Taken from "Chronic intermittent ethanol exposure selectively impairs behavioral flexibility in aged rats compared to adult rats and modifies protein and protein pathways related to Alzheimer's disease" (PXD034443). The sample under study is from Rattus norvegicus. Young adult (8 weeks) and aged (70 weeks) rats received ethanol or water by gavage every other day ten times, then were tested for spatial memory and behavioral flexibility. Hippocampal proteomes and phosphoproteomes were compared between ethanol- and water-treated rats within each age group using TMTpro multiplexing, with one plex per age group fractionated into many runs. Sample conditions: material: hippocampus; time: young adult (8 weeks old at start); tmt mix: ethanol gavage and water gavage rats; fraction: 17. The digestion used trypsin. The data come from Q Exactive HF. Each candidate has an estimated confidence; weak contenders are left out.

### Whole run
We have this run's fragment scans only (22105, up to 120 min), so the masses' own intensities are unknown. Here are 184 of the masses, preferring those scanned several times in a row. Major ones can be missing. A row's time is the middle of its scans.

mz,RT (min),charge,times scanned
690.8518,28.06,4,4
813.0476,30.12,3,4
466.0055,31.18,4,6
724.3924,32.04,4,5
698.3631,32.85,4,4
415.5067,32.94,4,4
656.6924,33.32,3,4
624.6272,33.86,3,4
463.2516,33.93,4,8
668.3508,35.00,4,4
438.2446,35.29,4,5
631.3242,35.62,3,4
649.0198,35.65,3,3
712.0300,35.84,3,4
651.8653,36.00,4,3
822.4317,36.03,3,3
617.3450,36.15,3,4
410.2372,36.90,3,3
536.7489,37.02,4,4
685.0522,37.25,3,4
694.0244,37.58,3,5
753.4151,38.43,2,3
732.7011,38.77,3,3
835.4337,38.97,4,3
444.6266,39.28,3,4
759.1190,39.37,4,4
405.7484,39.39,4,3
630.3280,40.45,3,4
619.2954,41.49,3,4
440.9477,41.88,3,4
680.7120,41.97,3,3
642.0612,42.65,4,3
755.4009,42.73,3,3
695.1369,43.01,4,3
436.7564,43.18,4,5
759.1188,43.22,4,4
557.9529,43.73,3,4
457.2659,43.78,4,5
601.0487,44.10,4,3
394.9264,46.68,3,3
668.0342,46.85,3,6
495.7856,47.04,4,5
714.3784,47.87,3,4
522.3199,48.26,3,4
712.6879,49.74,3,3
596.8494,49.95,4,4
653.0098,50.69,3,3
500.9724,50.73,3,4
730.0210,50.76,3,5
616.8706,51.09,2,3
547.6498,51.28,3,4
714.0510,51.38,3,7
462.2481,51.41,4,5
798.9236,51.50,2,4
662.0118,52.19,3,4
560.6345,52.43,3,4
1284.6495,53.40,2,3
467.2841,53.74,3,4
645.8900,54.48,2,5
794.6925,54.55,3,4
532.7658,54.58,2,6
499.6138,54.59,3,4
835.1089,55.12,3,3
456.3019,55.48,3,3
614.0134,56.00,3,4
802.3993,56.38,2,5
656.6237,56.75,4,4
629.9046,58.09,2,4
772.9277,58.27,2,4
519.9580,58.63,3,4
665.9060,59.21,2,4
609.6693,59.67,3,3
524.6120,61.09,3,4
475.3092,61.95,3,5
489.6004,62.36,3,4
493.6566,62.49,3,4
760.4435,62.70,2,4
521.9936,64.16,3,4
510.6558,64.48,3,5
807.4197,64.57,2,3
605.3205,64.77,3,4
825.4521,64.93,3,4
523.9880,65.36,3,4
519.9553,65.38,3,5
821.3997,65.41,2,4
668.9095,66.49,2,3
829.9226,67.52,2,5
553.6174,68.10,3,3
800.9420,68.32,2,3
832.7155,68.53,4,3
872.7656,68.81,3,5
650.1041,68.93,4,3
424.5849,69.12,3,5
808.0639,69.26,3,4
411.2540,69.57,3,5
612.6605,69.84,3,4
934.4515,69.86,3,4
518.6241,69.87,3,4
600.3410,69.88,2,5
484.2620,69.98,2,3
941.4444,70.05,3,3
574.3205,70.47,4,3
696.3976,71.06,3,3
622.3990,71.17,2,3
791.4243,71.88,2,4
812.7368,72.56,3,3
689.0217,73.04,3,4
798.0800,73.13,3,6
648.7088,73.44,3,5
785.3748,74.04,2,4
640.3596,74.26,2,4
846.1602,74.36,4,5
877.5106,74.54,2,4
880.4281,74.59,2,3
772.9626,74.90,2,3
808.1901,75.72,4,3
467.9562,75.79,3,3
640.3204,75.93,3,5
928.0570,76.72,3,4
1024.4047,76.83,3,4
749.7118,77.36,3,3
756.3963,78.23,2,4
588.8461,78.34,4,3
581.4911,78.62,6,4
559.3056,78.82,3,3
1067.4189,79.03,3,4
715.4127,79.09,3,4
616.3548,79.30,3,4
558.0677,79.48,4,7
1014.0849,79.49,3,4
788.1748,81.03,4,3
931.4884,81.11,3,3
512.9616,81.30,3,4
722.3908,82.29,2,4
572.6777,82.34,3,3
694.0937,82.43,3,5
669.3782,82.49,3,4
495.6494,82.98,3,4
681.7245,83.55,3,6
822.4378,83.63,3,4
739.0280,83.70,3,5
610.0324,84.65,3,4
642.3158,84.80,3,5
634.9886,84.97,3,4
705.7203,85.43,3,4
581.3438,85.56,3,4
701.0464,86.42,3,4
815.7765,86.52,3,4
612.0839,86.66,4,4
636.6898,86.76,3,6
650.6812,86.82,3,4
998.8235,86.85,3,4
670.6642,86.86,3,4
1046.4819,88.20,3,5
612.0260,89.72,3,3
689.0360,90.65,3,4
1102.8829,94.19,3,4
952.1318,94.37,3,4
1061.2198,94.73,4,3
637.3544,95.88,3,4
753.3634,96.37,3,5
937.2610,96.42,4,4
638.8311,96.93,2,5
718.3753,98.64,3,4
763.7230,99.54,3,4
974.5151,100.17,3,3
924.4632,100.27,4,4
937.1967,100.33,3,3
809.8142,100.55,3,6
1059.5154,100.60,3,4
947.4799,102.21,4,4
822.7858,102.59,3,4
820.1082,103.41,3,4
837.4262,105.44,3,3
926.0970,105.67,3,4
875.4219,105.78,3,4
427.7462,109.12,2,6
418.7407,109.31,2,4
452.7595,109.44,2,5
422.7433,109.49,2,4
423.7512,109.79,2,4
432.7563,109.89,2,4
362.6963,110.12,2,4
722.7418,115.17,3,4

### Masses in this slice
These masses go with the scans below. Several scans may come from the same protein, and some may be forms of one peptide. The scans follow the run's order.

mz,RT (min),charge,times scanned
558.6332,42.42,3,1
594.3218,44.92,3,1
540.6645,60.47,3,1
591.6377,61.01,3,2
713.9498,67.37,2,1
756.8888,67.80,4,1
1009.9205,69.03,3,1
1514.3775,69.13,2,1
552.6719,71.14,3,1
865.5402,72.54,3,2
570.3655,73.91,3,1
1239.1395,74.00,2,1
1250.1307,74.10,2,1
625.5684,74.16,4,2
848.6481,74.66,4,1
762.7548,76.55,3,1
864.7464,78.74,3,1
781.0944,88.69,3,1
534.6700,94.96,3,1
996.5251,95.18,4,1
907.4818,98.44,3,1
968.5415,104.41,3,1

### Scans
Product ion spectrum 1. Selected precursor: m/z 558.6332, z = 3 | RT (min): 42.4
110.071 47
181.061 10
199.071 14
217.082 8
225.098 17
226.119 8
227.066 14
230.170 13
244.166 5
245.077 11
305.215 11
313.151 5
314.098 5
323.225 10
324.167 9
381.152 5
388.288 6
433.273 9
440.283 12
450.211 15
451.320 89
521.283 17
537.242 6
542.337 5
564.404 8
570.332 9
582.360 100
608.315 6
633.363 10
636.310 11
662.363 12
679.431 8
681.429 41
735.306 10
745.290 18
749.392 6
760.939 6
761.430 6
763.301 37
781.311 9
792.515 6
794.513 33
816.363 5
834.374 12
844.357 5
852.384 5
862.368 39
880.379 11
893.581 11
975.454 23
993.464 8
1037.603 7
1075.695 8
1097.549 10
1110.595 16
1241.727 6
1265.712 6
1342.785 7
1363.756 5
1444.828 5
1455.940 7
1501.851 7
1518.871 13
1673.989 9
Sequence: EDSPQSHVLVMK[TMTpro]
Match confidence: secure
Peak assignments:
imm(H): 110.071
a2: 217.082
int SH: 225.098
int PQ: 226.119
b2-H2O: 227.066
b2: 245.077
intact tag: 305.215
int SPQ: 313.151
b3-H2O: 314.098
int SHV: 324.167
int PQSH: 450.211
y1: 451.320
y2: 582.360
int PQSHVL: 662.363
y3: 681.429
b7-H2O: 763.301
b7: 781.311
y4: 794.513
a8: 852.384
b8-H2O: 862.368
b8: 880.379
y5: 893.581
b9-H2O: 975.454
b9: 993.464
y9: 1342.785

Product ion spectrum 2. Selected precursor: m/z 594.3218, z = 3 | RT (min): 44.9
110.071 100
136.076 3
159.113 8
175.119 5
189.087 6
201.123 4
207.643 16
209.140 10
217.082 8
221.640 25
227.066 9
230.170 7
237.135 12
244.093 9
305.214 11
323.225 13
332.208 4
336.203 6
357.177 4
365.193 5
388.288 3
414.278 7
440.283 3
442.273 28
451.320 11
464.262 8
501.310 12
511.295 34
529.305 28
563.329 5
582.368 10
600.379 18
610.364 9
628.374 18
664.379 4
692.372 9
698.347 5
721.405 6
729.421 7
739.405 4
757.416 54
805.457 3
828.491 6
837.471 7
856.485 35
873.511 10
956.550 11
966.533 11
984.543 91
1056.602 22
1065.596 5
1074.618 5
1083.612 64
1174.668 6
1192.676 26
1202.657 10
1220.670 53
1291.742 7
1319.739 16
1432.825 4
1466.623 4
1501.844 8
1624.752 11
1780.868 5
Sequence: [TMTpro]-HSVEVQVHVLSEN
Match confidence: secure
Peak assignments:
imm(H): 110.071
int SE-CO: 189.087
int LS: 201.123
int VH-CO: 209.140
int SE: 217.082
b1²⁺: 221.640
int VH: 237.135
y2-H2O: 244.093
intact tag: 305.214
int VHV: 336.203
int EVQ: 357.177
int QVH: 365.193
a1: 414.278
b1: 442.273
int VQVH: 464.262
a2: 501.310
b2-H2O: 511.295
b2: 529.305
a3: 600.379
b3-H2O: 610.364
b3: 628.374
y6: 698.347
a4: 729.421
b4-H2O: 739.405
b4: 757.416
a5: 828.491
b5: 856.485
a6: 956.550
b6-H2O: 966.533
b6: 984.543
b7-H2O: 1065.596
b7: 1083.612
a8: 1192.676
b8-H2O: 1202.657
b8: 1220.670
a9: 1291.742
b9: 1319.739
b10: 1432.825
b11-H2O: 1501.844

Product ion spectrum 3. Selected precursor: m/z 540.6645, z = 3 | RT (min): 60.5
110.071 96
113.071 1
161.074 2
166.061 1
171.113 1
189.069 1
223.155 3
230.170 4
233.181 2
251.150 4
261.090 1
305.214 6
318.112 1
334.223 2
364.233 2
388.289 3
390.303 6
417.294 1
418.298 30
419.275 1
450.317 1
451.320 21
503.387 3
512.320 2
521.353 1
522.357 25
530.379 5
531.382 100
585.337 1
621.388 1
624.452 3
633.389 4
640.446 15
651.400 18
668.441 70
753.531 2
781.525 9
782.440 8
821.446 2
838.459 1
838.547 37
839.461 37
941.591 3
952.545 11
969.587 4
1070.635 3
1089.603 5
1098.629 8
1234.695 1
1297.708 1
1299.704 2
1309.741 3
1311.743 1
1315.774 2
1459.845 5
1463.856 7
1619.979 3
Sequence: [TMTpro]-ILHLGMEAK[TMTpro]
Match confidence: secure
Peak assignments:
imm(H): 110.071
int GM-CO: 161.074
int LG: 171.113
int GM: 189.069
int LH-CO: 223.155
int LH: 251.150
int ME: 261.090
intact tag: 305.214
int GME: 318.112
int LHL: 364.233
a1: 390.303
b1: 418.298
y1: 451.320
a2: 503.387
y2: 522.357
b2: 531.382
b8²⁺: 585.337
y3-H2O: 633.389
a3: 640.446
y3: 651.400
b3: 668.441
a4: 753.531
b4: 781.525
y4: 782.440
y5-H2O: 821.446
b5: 838.547
y5: 839.461
a6: 941.591
y6: 952.545
b6: 969.587
a7: 1070.635
y7: 1089.603
b7: 1098.629
parent: 1619.979

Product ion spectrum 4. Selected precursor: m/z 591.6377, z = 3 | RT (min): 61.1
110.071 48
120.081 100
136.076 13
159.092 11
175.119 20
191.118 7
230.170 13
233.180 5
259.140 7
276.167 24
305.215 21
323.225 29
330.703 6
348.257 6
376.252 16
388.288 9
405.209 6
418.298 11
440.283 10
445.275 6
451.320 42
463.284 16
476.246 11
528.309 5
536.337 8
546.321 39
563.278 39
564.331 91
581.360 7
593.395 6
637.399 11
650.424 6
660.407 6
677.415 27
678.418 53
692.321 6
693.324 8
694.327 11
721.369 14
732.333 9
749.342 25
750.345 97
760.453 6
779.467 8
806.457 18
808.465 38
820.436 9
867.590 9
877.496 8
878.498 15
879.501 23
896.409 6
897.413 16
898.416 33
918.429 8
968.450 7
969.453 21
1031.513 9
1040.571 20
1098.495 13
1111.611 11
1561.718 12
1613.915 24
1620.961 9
Sequence: [TMTpro]-ASTLEAFGESAETR
Match confidence: secure
Peak assignments:
imm(F): 120.081
y1: 175.119
y2-NH3: 259.140
y2: 276.167
intact tag: 305.215
a1: 348.257
b1: 376.252
y3: 405.209
b2-H2O: 445.275
b2: 463.284
y4: 476.246
a3: 536.337
b3-H2O: 546.321
y5: 563.278
b3: 564.331
b4: 677.415
y6: 692.321
y7: 749.342
b5: 806.457
b6: 877.496
y8: 896.409

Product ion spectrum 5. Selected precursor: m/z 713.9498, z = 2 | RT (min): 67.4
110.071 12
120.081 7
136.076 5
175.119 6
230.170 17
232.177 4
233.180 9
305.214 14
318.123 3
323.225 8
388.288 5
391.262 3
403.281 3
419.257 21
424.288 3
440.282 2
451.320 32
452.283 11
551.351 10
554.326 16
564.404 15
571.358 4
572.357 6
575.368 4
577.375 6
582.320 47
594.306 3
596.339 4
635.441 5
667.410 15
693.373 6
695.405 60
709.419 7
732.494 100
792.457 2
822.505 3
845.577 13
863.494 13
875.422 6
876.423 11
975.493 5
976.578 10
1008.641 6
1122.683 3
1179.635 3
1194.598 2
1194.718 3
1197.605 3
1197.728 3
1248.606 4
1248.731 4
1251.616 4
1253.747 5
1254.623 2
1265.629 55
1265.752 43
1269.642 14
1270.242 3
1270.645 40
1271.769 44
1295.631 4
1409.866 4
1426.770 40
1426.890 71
Sequence: [TMTpro]-NYLPALK[TMTpro]
Match confidence: secure
Peak assignments:
imm(Y): 136.076
intact tag: 305.214
a1: 391.262
b1: 419.257
y1: 451.320
a2: 554.326
y2: 564.404
b2: 582.320
y3: 635.441
a3: 667.410
b3: 695.405
y4: 732.494
b4: 792.457
y5: 845.577
b5: 863.494
b6: 976.578
y6: 1008.641
parent: 1426.890

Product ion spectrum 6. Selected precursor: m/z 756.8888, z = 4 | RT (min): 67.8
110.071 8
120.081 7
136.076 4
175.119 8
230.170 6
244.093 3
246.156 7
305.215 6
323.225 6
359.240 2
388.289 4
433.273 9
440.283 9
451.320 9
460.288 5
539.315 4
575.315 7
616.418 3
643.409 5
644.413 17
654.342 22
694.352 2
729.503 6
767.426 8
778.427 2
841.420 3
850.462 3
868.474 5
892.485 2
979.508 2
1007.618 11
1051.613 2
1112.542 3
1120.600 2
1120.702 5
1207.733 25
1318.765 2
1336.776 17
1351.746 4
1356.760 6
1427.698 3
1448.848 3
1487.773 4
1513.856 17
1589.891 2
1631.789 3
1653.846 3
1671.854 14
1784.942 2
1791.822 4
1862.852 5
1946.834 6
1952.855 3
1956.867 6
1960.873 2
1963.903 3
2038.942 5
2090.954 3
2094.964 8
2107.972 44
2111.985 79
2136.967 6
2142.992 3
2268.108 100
Sequence: [TMTpro]-YADLTEDQLPSC[Trioxidation]ESLK[TMTpro]DTIAR
Match confidence: probable
Peak assignments:
imm(Y): 136.076
y1: 175.119
y2: 246.156
intact tag: 305.215
y3: 359.240
a1: 440.283
y4: 460.288
b2: 539.315
y5: 575.315
b3: 654.342
b4: 767.426
b5-H2O: 850.462
b5: 868.474
b6-H2O: 979.508
y6: 1007.618
b7: 1112.542
y7: 1120.702
y8: 1207.733
y9-H2O: 1318.765
y9: 1336.776
y10: 1487.773
y12-H2O: 1653.846
y12: 1671.854
y13: 1784.942

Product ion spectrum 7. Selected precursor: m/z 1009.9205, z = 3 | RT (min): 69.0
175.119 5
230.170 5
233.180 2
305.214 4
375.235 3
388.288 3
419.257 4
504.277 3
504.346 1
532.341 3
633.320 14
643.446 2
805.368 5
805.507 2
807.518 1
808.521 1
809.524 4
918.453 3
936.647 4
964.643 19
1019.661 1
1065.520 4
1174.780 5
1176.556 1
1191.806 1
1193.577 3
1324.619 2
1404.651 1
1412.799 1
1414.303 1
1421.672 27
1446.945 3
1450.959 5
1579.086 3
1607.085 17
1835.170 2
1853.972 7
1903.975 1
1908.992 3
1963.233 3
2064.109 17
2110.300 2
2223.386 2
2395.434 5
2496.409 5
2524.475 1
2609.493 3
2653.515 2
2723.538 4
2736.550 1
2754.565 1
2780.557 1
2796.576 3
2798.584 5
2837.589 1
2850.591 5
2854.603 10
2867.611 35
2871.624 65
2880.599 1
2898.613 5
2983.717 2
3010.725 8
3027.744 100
Sequence: [TMTpro]-NLK[TMTpro]PIK[TMTpro]PMQFLGDEETVR
Match confidence: secure
Peak assignments:
y1: 175.119
intact tag: 305.214
y3: 375.235
b1: 419.257
y4: 504.277
a2: 504.346
b2: 532.341
y5: 633.320
int LK[TMTpro]P: 643.446
y7: 805.368
y8: 918.453
a3: 936.647
b3: 964.643
y9: 1065.520
b5: 1174.780
y10-NH3: 1176.556
y10: 1193.577
y11: 1324.619
y12-NH3: 1404.651
y12: 1421.672
a6: 1579.086
b6: 1607.085
b8: 1835.170
y13: 1853.972
b9: 1963.233
y15: 2064.109
b10: 2110.300
b11: 2223.386
b13: 2395.434
y16: 2496.409
b14: 2524.475
y17: 2609.493
b15: 2653.515
b16-H2O: 2736.550
b16: 2754.565
parent: 3027.744

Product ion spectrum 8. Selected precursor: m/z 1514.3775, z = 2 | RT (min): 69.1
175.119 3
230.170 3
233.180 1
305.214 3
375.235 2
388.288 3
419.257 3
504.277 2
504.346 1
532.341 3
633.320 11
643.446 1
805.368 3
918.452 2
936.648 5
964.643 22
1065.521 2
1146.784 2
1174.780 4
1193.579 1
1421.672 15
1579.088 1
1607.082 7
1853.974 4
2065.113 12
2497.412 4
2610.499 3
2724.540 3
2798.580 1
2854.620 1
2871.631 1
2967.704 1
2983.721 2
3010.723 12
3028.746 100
Same neutral mass as scan 7, at another charge and at about the same time. Shared peaks include scan 7's y4, y5, y7, y8, y9, y10, y12 and y13.
Sequence: [TMTpro]-NLK[TMTpro]PIK[TMTpro]PMQFLGDEETVR
Match confidence: secure
Peak assignments:
y1: 175.119
intact tag: 305.214
y3: 375.235
b1: 419.257
y4: 504.277
a2: 504.346
b2: 532.341
y5: 633.320
int LK[TMTpro]P: 643.446
y7: 805.368
y8: 918.452
a3: 936.648
b3: 964.643
y9: 1065.521
a5: 1146.784
b5: 1174.780
y10: 1193.579
y12: 1421.672
a6: 1579.088
b6: 1607.082
y13: 1853.974

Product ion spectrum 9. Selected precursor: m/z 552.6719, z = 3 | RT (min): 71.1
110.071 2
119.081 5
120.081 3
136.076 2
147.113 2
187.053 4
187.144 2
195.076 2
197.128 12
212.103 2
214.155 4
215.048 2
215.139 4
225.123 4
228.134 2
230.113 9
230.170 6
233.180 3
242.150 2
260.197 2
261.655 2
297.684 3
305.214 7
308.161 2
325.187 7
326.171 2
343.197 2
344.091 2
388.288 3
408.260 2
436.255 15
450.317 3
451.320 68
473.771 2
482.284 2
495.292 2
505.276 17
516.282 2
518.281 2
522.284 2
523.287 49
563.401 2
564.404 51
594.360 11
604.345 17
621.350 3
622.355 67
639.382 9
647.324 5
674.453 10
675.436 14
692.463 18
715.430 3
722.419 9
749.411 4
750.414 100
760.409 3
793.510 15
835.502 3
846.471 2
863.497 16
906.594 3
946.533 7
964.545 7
Sequence: [TMTpro]-MSVQLTQLK[TMTpro]
Match confidence: secure
Peak assignments:
int LT-CO: 187.144
int LT-H2O: 197.128
int TQ-H2O: 212.103
int QL-CO: 214.155
int LT: 215.139
int VQ: 228.134
int TQ: 230.113
int QL: 242.150
intact tag: 305.214
int QLT-H2O: 325.187
int QLT: 343.197
a1: 408.260
b1: 436.255
y1: 451.320
a2: 495.292
b2-H2O: 505.276
b2: 523.287
y2: 564.404
a3: 594.360
b3-H2O: 604.345
b3: 622.355
y3-H2O: 674.453
y3-NH3: 675.436
y3: 692.463
a4: 722.419
b4: 750.414
y4: 793.510
a5: 835.502
b5-NH3: 846.471
b5: 863.497
y5: 906.594
b6-H2O: 946.533
b6: 964.545

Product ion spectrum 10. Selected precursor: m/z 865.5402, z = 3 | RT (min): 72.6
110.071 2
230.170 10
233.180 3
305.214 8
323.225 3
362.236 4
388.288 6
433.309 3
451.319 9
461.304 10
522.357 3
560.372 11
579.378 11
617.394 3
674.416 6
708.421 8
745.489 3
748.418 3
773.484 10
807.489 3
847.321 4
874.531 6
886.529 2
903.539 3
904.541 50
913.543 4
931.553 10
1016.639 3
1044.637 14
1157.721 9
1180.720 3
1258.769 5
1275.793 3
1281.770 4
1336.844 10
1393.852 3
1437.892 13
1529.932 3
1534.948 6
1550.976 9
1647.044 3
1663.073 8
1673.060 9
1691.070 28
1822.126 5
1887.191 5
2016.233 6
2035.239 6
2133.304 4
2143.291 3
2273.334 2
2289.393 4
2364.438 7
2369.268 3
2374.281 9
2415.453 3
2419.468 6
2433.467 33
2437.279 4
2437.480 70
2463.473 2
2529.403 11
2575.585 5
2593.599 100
Sequence: [TMTpro]-GVVGGVTGIITK[TMTpro]PVEGAK[TMTpro]
Match confidence: secure
Peak assignments:
intact tag: 305.214
b1: 362.236
a2: 433.309
y1: 451.319
b2: 461.304
y2: 522.357
b3: 560.372
y3: 579.378
b4: 617.394
b5: 674.416
y4: 708.421
a6: 745.489
b6: 773.484
y5: 807.489
b7: 874.531
y6-H2O: 886.529
y6: 904.541
b8-H2O: 913.543
b8: 931.553
a9: 1016.639
b9: 1044.637
b10: 1157.721
b11: 1258.769
y7: 1336.844
y8: 1437.892
y9: 1550.976
y10-NH3: 1647.044
a12: 1663.073
b12-H2O: 1673.060
b12: 1691.070
y12: 1822.126
b14: 1887.191
b15: 2016.233
y15: 2035.239

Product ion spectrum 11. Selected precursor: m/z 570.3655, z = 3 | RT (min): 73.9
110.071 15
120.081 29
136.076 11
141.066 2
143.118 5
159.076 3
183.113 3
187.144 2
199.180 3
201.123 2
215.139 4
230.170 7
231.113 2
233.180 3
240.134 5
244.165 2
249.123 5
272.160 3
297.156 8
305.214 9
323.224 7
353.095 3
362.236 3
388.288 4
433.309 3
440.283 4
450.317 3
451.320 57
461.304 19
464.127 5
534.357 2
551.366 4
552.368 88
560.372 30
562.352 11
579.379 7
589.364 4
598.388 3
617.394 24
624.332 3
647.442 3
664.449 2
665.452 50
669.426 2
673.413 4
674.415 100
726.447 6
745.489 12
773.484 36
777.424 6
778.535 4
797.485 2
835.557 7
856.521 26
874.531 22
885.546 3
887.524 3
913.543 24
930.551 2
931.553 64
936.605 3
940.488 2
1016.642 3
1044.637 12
Compared with scan 10, this peptide measures about 885.52 Da lighter. Shared peaks include scan 10's b3, b4, b5, b6, b7, b8, b9 and y1. Moved by the same mass: that scan's y8 to 552.368 (y2 here), y9 to 665.452 (y3 here), y12 to 936.605 (y6 here).
Sequence: [TMTpro]-GVVGGVTGIITK[TMTpro]
Match confidence: secure
Peak assignments:
int TG-H2O: 141.066
int TG: 159.076
int VT-H2O: 183.113
int IT-CO: 187.144
int VT: 201.123
int IT: 215.139
int TGI: 272.160
intact tag: 305.214
b1: 362.236
a2: 433.309
y1: 451.320
b2: 461.304
y2-H2O: 534.357
y2: 552.368
b3: 560.372
b4: 617.394
y3-H2O: 647.442
y3: 665.452
b5: 674.415
a6: 745.489
b6: 773.484
y4: 778.535
y5: 835.557
b7-H2O: 856.521
b7: 874.531
b8-H2O: 913.543
b8: 931.553
y6: 936.605
a9: 1016.642
b9: 1044.637

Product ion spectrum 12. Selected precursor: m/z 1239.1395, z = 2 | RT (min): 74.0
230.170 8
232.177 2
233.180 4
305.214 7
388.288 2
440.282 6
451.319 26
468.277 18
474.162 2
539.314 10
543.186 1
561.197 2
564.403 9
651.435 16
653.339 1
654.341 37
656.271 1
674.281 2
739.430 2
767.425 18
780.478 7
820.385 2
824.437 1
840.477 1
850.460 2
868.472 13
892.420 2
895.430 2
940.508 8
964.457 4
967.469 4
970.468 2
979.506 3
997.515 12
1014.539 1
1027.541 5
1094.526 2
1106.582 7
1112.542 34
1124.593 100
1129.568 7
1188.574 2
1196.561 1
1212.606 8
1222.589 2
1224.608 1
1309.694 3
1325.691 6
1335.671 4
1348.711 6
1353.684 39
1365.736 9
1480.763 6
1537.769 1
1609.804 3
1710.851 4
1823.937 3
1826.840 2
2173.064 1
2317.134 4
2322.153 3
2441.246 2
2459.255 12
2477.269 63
Relative to scan 6, the neutral mass is about 547.26 Da lighter. Shared peaks include scan 6's b2, b3, b4, b5 and b7. Shifted by that mass: that scan's y10 to 940.508 (y5 here), y12 to 1124.593 (y7 here).
Sequence: [TMTpro]-YADLTEDQLPSC[Carbamidomethyl]ESLK[TMTpro]
Match confidence: secure
Peak assignments:
intact tag: 305.214
a1: 440.282
y1: 451.319
b1: 468.277
int PSC[Carbamidomethyl]E: 474.162
b2: 539.314
int PSC[Carbamidomethyl]ES: 561.197
y2: 564.403
y3: 651.435
b3: 654.341
int PSC[Carbamidomethyl]ESL: 674.281
a4: 739.430
b4: 767.425
y4: 780.478
a5: 840.477
b5-H2O: 850.460
b5: 868.472
y5: 940.508
b6-H2O: 979.506
b6: 997.515
y6: 1027.541
b7-H2O: 1094.526
y7-H2O: 1106.582
b7: 1112.542
y7: 1124.593
b8-H2O: 1222.589
a9: 1325.691
b9-H2O: 1335.671
y9-NH3: 1348.711
b9: 1353.684
y9: 1365.736
y10: 1480.763
b11: 1537.769
y11: 1609.804
y12: 1710.851
y13: 1823.937
b13: 1826.840
parent: 2477.269

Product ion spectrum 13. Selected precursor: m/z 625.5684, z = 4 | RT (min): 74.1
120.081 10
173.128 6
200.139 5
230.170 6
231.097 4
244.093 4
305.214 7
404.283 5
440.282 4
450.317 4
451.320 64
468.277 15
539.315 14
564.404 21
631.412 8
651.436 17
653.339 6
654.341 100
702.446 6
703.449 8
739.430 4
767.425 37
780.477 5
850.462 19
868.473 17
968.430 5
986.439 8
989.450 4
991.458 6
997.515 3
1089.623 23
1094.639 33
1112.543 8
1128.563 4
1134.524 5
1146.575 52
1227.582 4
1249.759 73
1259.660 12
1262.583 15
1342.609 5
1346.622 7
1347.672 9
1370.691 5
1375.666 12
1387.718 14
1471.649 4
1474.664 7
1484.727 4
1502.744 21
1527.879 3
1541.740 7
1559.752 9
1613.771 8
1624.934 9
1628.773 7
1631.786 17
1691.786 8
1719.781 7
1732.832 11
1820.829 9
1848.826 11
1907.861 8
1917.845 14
Compared with scan 12, the neutral mass is about 21.98 Da heavier. Shared peaks include scan 12's b3, b4, b5, b6, y1, y2, y3 and y4. Moved by the same mass: that scan's b7 to 1134.524, b9 to 1375.666, b11 to 1559.752, b13 to 1848.826, y10 to 1502.744.
Sequence: [TMTpro]-YADLTEDQLPSC[Carbamidomethyl]ESLK[TMTpro] and a sodium ion in place of a proton (+21.982 Da), position not fixed by the fragments
Match confidence: probable
Peak assignments:
int TE: 231.097
intact tag: 305.214
a1: 440.282
y1: 451.320
b1: 468.277
b2: 539.315
y2: 564.404
y3: 651.436
b3: 654.341
a4: 739.430
b4: 767.425
y4: 780.477
b5-H2O: 850.462
b5: 868.473
b6: 997.515
b7: 1134.524
b8: 1262.583
a9: 1347.672
b9: 1375.666
y10-H2O: 1484.727
y10: 1502.744
b11-H2O: 1541.740
b11: 1559.752
y11-H2O: 1613.771
y11: 1631.786
a12: 1691.786
b12: 1719.781
y12: 1732.832
a13: 1820.829
b13: 1848.826
b14-H2O: 1917.845

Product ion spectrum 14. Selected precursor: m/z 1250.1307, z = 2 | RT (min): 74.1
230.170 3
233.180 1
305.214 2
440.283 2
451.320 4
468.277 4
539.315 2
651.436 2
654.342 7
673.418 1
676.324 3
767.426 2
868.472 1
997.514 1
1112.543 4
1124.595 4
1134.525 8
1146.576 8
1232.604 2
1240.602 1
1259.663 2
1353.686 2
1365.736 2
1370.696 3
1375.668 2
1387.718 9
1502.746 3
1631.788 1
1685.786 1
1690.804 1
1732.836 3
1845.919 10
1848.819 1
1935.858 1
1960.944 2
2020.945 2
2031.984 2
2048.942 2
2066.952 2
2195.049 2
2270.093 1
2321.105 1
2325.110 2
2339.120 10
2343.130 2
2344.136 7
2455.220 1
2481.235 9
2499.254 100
Same neutral mass as scan 13, in a different charge state and at about the same time. A modification may sit on another residue here, which would move the fragments between the two sites. The peaks in common include that scan's b5, b6, b13, y1, y3, y10, y11 and y12.
Sequence: [TMTpro]-YADLTEDQLPSC[Carbamidomethyl]ESLK[TMTpro] + a sodium ion in place of a proton (+21.982 Da) (site open)
Match confidence: probable
Peak assignments:
intact tag: 305.214
a1: 440.283
y1: 451.320
b1: 468.277
b2: 539.315
y3: 651.436
b3: 654.342
b4: 767.426
b5: 868.472
b6: 997.514
b7: 1112.543
y7: 1146.576
b8: 1240.602
y8: 1259.663
b9: 1353.686
y9-NH3: 1370.696
y9: 1387.718
y10: 1502.746
y11: 1631.788
y12: 1732.836
y13: 1845.919
b13: 1848.819
b14: 1935.858
y14: 1960.944
a15: 2020.945
y15: 2031.984
b15: 2048.942
parent: 2499.254

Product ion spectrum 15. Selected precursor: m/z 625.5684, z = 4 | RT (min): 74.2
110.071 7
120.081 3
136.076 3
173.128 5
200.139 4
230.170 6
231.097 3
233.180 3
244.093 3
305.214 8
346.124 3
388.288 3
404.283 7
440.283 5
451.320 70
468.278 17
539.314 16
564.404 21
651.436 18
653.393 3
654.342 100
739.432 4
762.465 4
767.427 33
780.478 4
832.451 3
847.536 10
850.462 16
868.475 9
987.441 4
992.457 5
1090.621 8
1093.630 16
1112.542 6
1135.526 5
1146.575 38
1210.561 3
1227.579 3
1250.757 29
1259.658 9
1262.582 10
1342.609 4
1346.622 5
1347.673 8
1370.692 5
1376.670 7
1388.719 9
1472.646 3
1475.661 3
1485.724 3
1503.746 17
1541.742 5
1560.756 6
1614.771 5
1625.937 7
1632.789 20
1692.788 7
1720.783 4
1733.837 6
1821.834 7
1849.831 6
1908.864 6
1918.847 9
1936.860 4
Same precursor as scan 13 and at about the same time. A modification may sit on another residue here, which would move the fragments between the two sites. Recurring here: that scan's b1, b2, b3, b4, b5, y1, y2 and y3.
Sequence: [TMTpro]-YADLTEDQLPSC[Carbamidomethyl]ESLK[TMTpro] with a sodium ion in place of a proton (+21.982 Da); the site is not settled
Match confidence: probable
Peak assignments:
imm(Y): 136.076
int TE: 231.097
int DQ: 244.093
intact tag: 305.214
int TED: 346.124
a1: 440.283
y1: 451.320
b1: 468.278
b2: 539.314
y2: 564.404
y3: 651.436
b3: 654.342
a4: 739.432
b4: 767.427
b5-H2O: 850.462
b5: 868.475
b7: 1112.542
y7: 1146.575
y8: 1259.658
y9-NH3: 1370.692
y10-NH3: 1485.724
y11-NH3: 1614.771
b14-NH3: 1918.847

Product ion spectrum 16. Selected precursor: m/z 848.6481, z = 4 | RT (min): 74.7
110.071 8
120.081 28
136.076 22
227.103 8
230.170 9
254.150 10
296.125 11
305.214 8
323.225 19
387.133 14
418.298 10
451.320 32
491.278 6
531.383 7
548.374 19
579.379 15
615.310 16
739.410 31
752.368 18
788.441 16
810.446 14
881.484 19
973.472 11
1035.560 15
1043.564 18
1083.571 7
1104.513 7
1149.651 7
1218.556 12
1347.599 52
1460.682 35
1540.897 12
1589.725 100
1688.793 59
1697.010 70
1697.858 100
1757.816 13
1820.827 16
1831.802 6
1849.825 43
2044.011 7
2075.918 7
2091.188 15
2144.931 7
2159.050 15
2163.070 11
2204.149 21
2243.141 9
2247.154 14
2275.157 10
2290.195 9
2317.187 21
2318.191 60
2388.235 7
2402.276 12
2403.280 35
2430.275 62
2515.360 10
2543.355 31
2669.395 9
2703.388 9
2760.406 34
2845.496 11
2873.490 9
Sequence: [TMTpro]-IC[Carbamidomethyl]EHEMNEIEVC[Carbamidomethyl]PEC[Carbamidomethyl]YLAAC[Carbamidomethyl]QK[TMTpro]
Match confidence: secure
Peak assignments:
imm(H): 110.071
imm(Y): 136.076
intact tag: 305.214
int C[Carbamidomethyl]PE: 387.133
b1: 418.298
y1: 451.320
y2: 579.379
y3: 739.410
y4: 810.446
y5: 881.484
b5: 973.472
b6: 1104.513
b7: 1218.556
b8: 1347.599
b9: 1460.682
b10: 1589.725
b11: 1688.793
b12-NH3: 1831.802

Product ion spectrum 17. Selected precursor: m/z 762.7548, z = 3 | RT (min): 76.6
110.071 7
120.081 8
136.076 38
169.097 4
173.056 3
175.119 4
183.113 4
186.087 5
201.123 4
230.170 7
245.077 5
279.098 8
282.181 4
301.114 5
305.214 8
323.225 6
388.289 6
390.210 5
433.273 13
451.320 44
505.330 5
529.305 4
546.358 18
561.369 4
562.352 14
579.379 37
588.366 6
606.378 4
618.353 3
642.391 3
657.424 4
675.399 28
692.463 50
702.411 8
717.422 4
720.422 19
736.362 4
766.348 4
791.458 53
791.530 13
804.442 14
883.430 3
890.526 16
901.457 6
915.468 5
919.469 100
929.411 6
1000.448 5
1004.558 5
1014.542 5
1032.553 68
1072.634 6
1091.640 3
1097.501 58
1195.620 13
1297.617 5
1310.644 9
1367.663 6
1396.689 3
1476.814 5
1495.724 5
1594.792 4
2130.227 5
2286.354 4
Sequence: [TMTpro]-QLEEDLYDGQVLQK[TMTpro]
Match confidence: secure
Peak assignments:
imm(Y): 136.076
int DG: 173.056
int GQ: 186.087
int ED: 245.077
int YD: 279.098
int DGQ: 301.114
intact tag: 305.214
b1: 433.273
y1: 451.320
b2: 546.358
y2-H2O: 561.369
y2-NH3: 562.352
y2: 579.379
b3: 675.399
y3: 692.463
y4: 791.530
b4: 804.442
b5-H2O: 901.457
b5: 919.469
a6: 1004.558
b6-H2O: 1014.542
b6: 1032.553
y7: 1091.640
b7: 1195.620
b8: 1310.644
b9: 1367.663
b10: 1495.724
b11: 1594.792

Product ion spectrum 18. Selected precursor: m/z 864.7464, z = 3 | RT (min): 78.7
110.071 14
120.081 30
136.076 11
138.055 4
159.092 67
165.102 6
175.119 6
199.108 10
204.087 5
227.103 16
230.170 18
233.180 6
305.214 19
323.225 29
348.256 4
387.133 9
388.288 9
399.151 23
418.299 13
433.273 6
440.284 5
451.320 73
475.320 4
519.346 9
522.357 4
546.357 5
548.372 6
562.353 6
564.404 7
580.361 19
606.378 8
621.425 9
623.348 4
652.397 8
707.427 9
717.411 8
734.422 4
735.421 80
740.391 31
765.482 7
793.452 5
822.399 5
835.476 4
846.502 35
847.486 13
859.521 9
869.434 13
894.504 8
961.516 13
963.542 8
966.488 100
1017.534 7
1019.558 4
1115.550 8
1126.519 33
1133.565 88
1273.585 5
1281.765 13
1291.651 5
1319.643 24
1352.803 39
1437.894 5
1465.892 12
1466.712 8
Sequence: [TMTpro]-LTSEPEGDWFC[Carbamidomethyl]PEC[Carbamidomethyl]EK[TMTpro]
Match confidence: secure
Peak assignments:
imm(F): 120.081
imm(W): 159.092
int EP-CO: 199.108
int EP: 227.103
intact tag: 305.214
int C[Carbamidomethyl]PE: 387.133
int PEGD: 399.151
b1: 418.299
y1: 451.320
b2: 519.346
y2-H2O: 562.353
y2: 580.361
b3: 606.378
a4: 707.427
b4-H2O: 717.411
b4: 735.421
y3: 740.391
y4: 869.434
b6: 961.516
y5: 966.488
b8-H2O: 1115.550
y6: 1126.519
b8: 1133.565
y7: 1273.585
a9: 1291.651
b9: 1319.643
b10: 1466.712

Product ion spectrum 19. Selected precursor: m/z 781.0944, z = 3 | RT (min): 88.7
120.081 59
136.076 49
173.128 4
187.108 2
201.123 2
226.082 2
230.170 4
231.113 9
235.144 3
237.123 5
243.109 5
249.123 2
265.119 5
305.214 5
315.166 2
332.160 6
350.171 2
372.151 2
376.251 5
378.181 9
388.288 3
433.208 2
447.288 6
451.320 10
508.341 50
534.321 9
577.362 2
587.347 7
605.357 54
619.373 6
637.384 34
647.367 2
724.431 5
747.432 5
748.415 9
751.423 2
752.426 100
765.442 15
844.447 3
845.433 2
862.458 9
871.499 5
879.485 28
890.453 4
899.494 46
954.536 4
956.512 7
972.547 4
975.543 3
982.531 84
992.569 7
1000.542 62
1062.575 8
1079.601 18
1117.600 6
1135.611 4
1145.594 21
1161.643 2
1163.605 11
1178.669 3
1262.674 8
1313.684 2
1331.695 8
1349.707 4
Sequence: [TMTpro]-AASAFFTYVSLNQEGK[TMTpro]
Match confidence: secure
Peak assignments:
imm(F): 120.081
imm(Y): 136.076
int SL-CO: 173.128
int VS: 187.108
int SL: 201.123
int FT-H2O: 231.113
int TY-CO: 237.123
int NQ: 243.109
int FT: 249.123
int TY: 265.119
intact tag: 305.214
int SLN: 315.166
int YVS-H2O: 332.160
int YVS: 350.171
int NQE: 372.151
b1: 376.251
b2: 447.288
y1: 451.320
y2: 508.341
b3: 534.321
a4: 577.362
b4-H2O: 587.347
b4: 605.357
y3-H2O: 619.373
y3: 637.384
a5: 724.431
y4-H2O: 747.432
y4-NH3: 748.415
b5: 752.426
y4: 765.442
y5-NH3: 862.458
a6: 871.499
y5: 879.485
b6: 899.494
a7: 972.547
y6-NH3: 975.543
b7-H2O: 982.531
y6: 992.569
b7: 1000.542
y7-NH3: 1062.575
y7: 1079.601
a8: 1135.611
b8-H2O: 1145.594
y8-NH3: 1161.643
b8: 1163.605
y8: 1178.669
b9: 1262.674
b10-H2O: 1331.695
b10: 1349.707

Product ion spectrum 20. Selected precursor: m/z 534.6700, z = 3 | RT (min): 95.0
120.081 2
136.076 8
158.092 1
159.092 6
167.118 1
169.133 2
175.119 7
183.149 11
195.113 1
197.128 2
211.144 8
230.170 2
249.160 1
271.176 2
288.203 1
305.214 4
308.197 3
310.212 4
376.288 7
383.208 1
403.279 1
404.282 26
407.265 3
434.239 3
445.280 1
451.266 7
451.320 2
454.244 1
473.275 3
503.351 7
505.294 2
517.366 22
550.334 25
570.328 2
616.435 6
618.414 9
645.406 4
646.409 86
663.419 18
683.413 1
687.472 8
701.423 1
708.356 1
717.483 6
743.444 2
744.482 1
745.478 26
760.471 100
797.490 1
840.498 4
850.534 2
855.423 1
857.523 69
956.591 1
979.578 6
Sequence: [TMTpro]-VLEVPPIVYLR
Match confidence: secure
Peak assignments:
imm(Y): 136.076
y1-NH3: 158.092
int PP-CO: 167.118
int VP-CO: 169.133
y1: 175.119
int PI-CO: 183.149
int PP: 195.113
int VP: 197.128
int PI: 211.144
y2-NH3: 271.176
y2: 288.203
intact tag: 305.214
int PPI: 308.197
int PIV: 310.212
a1: 376.288
b1: 404.282
int VPPI: 407.265
y3-NH3: 434.239
y3: 451.266
int PIVY: 473.275
b2: 517.366
y4: 550.334
int PPIVY: 570.328
a3: 618.414
b3: 646.409
y5: 663.419
int PPIVYL: 683.413
a4: 717.483
y6-NH3: 743.444
b4: 745.478
y6: 760.471
y7-NH3: 840.498
y7: 857.523
y8: 956.591

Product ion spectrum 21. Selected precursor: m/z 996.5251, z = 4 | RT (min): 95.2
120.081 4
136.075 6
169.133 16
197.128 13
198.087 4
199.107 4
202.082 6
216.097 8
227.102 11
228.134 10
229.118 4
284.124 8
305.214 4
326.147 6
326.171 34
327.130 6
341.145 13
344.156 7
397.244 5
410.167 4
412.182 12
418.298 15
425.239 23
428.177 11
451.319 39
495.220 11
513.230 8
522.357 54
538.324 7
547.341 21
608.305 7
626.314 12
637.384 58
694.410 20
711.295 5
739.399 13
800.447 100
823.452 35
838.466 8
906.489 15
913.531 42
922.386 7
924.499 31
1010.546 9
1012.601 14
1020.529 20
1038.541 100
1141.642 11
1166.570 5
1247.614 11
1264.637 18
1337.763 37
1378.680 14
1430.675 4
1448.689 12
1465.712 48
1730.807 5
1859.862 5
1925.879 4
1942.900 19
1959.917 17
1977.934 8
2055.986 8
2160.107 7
Sequence: [TMTpro]-IEFETNPENSPADQTLIVQSQPVEVIYDAK[TMTpro]
Match confidence: secure
Peak assignments:
imm(F): 120.081
imm(Y): 136.075
int PV-CO: 169.133
int PV: 197.128
int TN-H2O: 198.087
int PE-CO: 199.107
int NS: 202.082
int TN: 216.097
int PE: 227.102
int VQ: 228.134
int VE: 229.118
int PAD: 284.124
intact tag: 305.214
int QSQ-H2O: 326.147
int PVE: 326.171
int NPE: 341.145
int QSQ: 344.156
int PADQ: 412.182
b1: 418.298
int PVEV: 425.239
int PENS: 428.177
y1: 451.319
int PADQT: 513.230
y2: 522.357
int PVEVI: 538.324
b2: 547.341
int PADQTL: 626.314
y3: 637.384
b3: 694.410
y4: 800.447
b4: 823.452
b5-H2O: 906.489
y5: 913.531
b5: 924.499
a6: 1010.546
y6: 1012.601
b6-H2O: 1020.529
b6: 1038.541
y7: 1141.642
b8-NH3: 1247.614
b8: 1264.637
y9: 1337.763
b9: 1378.680
b10-NH3: 1448.689
b10: 1465.712
b13-H2O: 1730.807
b14-NH3: 1859.862
b15-H2O: 1959.917
b15: 1977.934

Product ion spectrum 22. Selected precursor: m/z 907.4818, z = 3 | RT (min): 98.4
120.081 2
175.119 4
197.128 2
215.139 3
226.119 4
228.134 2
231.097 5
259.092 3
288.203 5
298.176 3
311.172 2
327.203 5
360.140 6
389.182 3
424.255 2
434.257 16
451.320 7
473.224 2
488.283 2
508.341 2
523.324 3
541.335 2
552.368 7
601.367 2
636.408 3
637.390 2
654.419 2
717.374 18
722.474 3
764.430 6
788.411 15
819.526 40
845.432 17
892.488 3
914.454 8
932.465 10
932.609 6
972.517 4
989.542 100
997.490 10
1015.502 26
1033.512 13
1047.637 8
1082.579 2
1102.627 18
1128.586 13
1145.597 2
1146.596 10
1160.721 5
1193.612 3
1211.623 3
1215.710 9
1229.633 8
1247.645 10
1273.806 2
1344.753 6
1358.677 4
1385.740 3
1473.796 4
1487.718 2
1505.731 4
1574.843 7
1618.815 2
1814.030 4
Sequence: [TMTpro]-EPGEAGSTITEELIPQYLAELR
Match confidence: secure
Peak assignments:
y1: 175.119
int TI-H2O: 197.128
int TI: 215.139
int PQ: 226.119
int TE: 231.097
int EE: 259.092
y2: 288.203
int TEE: 360.140
int PQY: 389.182
b1: 434.257
int ITEE: 473.224
y4: 488.283
y5: 601.367
b4: 717.374
y6: 764.430
b5: 788.411
b6: 845.432
y7: 892.488
b7-H2O: 914.454
b7: 932.465
y8-NH3: 972.517
y8: 989.542
b8-H2O: 1015.502
b8: 1033.512
y9: 1102.627
b9-H2O: 1128.586
b9: 1146.596
y10: 1215.710
b10-H2O: 1229.633
b10: 1247.645
y11: 1344.753
b11-H2O: 1358.677
y12: 1473.796
b12-H2O: 1487.718
b12: 1505.731
y13: 1574.843
b13: 1618.815

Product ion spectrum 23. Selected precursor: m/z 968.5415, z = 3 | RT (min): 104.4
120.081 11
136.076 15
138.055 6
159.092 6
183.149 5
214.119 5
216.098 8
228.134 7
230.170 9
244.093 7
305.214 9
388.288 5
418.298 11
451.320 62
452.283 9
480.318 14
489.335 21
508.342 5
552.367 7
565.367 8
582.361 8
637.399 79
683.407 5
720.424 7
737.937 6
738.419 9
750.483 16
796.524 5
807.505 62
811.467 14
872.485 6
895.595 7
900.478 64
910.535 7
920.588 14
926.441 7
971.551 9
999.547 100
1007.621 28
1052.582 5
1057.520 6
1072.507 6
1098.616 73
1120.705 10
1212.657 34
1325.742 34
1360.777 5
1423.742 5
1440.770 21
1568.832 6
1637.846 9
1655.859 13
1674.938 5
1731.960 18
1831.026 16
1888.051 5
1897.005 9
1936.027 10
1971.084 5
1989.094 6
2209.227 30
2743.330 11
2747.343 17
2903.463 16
Sequence: [TMTpro]-FLGDYVVNLDQSQLSLGIWK[TMTpro]
Match confidence: secure
Peak assignments:
imm(F): 120.081
imm(Y): 136.076
imm(W): 159.092
int VN: 214.119
int QS: 216.098
int NL: 228.134
int DQ: 244.093
intact tag: 305.214
y1: 451.320
b1: 452.283
b2: 565.367
y2: 637.399
y3: 750.483
y4: 807.505
a5: 872.485
b5: 900.478
y5: 920.588
a6: 971.551
b6: 999.547
y6: 1007.621
b7: 1098.616
y7: 1120.705
b8: 1212.657
b9: 1325.742
b10-NH3: 1423.742
b10: 1440.770
b11: 1568.832
b12-H2O: 1637.846
b12: 1655.859
y12-NH3: 1674.938
y14-NH3: 1888.051
b14: 1897.005

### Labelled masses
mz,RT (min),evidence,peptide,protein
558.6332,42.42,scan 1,EDSPQSHVLVMK[TMTpro],Atp1a2
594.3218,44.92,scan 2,[TMTpro]-HSVEVQVHVLSEN,Acot7
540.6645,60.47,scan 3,[TMTpro]-ILHLGMEAK[TMTpro],Vps13c
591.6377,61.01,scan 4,[TMTpro]-ASTLEAFGESAETR,Tubulin-specific chaperone D (A6HLP7)
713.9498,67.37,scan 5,[TMTpro]-NYLPALK[TMTpro],Vps13a
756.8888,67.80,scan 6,[TMTpro]-YADLTEDQLPSC[Trioxidation]ESLK[TMTpro]DTIAR,Pgam1
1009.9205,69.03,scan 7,[TMTpro]-NLK[TMTpro]PIK[TMTpro]PMQFLGDEETVR,Pgam1
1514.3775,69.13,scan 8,[TMTpro]-NLK[TMTpro]PIK[TMTpro]PMQFLGDEETVR,Pgam1
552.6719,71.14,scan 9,[TMTpro]-MSVQLTQLK[TMTpro],Vps13c
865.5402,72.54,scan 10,[TMTpro]-GVVGGVTGIITK[TMTpro]PVEGAK[TMTpro],Vps13c
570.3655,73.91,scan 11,[TMTpro]-GVVGGVTGIITK[TMTpro],Vps13c
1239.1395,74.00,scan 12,[TMTpro]-YADLTEDQLPSC[Carbamidomethyl]ESLK[TMTpro],Pgam1
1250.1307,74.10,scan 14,"[TMTpro]-YADLTEDQLPSC[Carbamidomethyl]ESLK[TMTpro], carrying a sodium ion in place of a proton (+21.982 Da) at an undetermined site",Pgam1
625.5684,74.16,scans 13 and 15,"[TMTpro]-YADLTEDQLPSC[Carbamidomethyl]ESLK[TMTpro], carrying a sodium ion in place of a proton (+21.982 Da) at an undetermined site",Pgam1
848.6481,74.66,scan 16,[TMTpro]-IC[Carbamidomethyl]EHEMNEIEVC[Carbamidomethyl]PEC[Carbamidomethyl]YLAAC[Carbamidomethyl]QK[TMTpro],Zmynd8
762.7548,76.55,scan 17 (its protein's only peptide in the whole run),[TMTpro]-QLEEDLYDGQVLQK[TMTpro],Parvb (rests on one peptide)
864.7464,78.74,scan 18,[TMTpro]-LTSEPEGDWFC[Carbamidomethyl]PEC[Carbamidomethyl]EK[TMTpro],Zmynd8
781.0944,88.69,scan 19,[TMTpro]-AASAFFTYVSLNQEGK[TMTpro],Acot7
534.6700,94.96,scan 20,[TMTpro]-VLEVPPIVYLR,Acot7
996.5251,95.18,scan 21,[TMTpro]-IEFETNPENSPADQTLIVQSQPVEVIYDAK[TMTpro],Vps13c
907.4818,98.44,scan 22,[TMTpro]-EPGEAGSTITEELIPQYLAELR,Tubulin-specific chaperone D (A6HLP7)
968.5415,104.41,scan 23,[TMTpro]-FLGDYVVNLDQSQLSLGIWK[TMTpro],Vps13a

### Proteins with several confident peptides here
- Scans 2, 19 and 20: 3 peptides of Cytosolic acyl coenzyme A thioester hydrolase (Acot7, Q64559). These scans cover residues 135-147, 174-184 and 326-341 of its 381 residues.
- Scans 3, 9, 10, 11 and 21: 5 peptides of Vacuolar protein sorting 13 homolog C (Vps13c, A0A8I5ZMR7). These scans cover residues 586-615, 1429-1437, 1781-1789 and 3499-3516 of its 3718 residues.
- Scans 4 and 22: 2 peptides of Tubulin-specific chaperone D (rCG_35584, A6HLP7). These scans cover residues 24-37 and 721-742 of its 1172 residues.
- Scans 5 and 23: 2 peptides of Vacuolar protein sorting 13 homolog A (Vps13a, A0A8I5ZVN0). These scans cover residues 14-33 and 3040-3046 of its 3456 residues.
- Scans 6, 7, 8, 12, 13, 14 and 15: 3 peptides of Phosphoglycerate mutase 1 (Pgam1, P25113). These scans cover residues 142-162 and 223-240 of its 254 residues.
- Scans 16 and 18: 2 peptides of Zinc finger, MYND-type containing 8 (Zmynd8, A0A8I5XZV4). These scans cover residues 148-163 and 275-296 of its 1267 residues.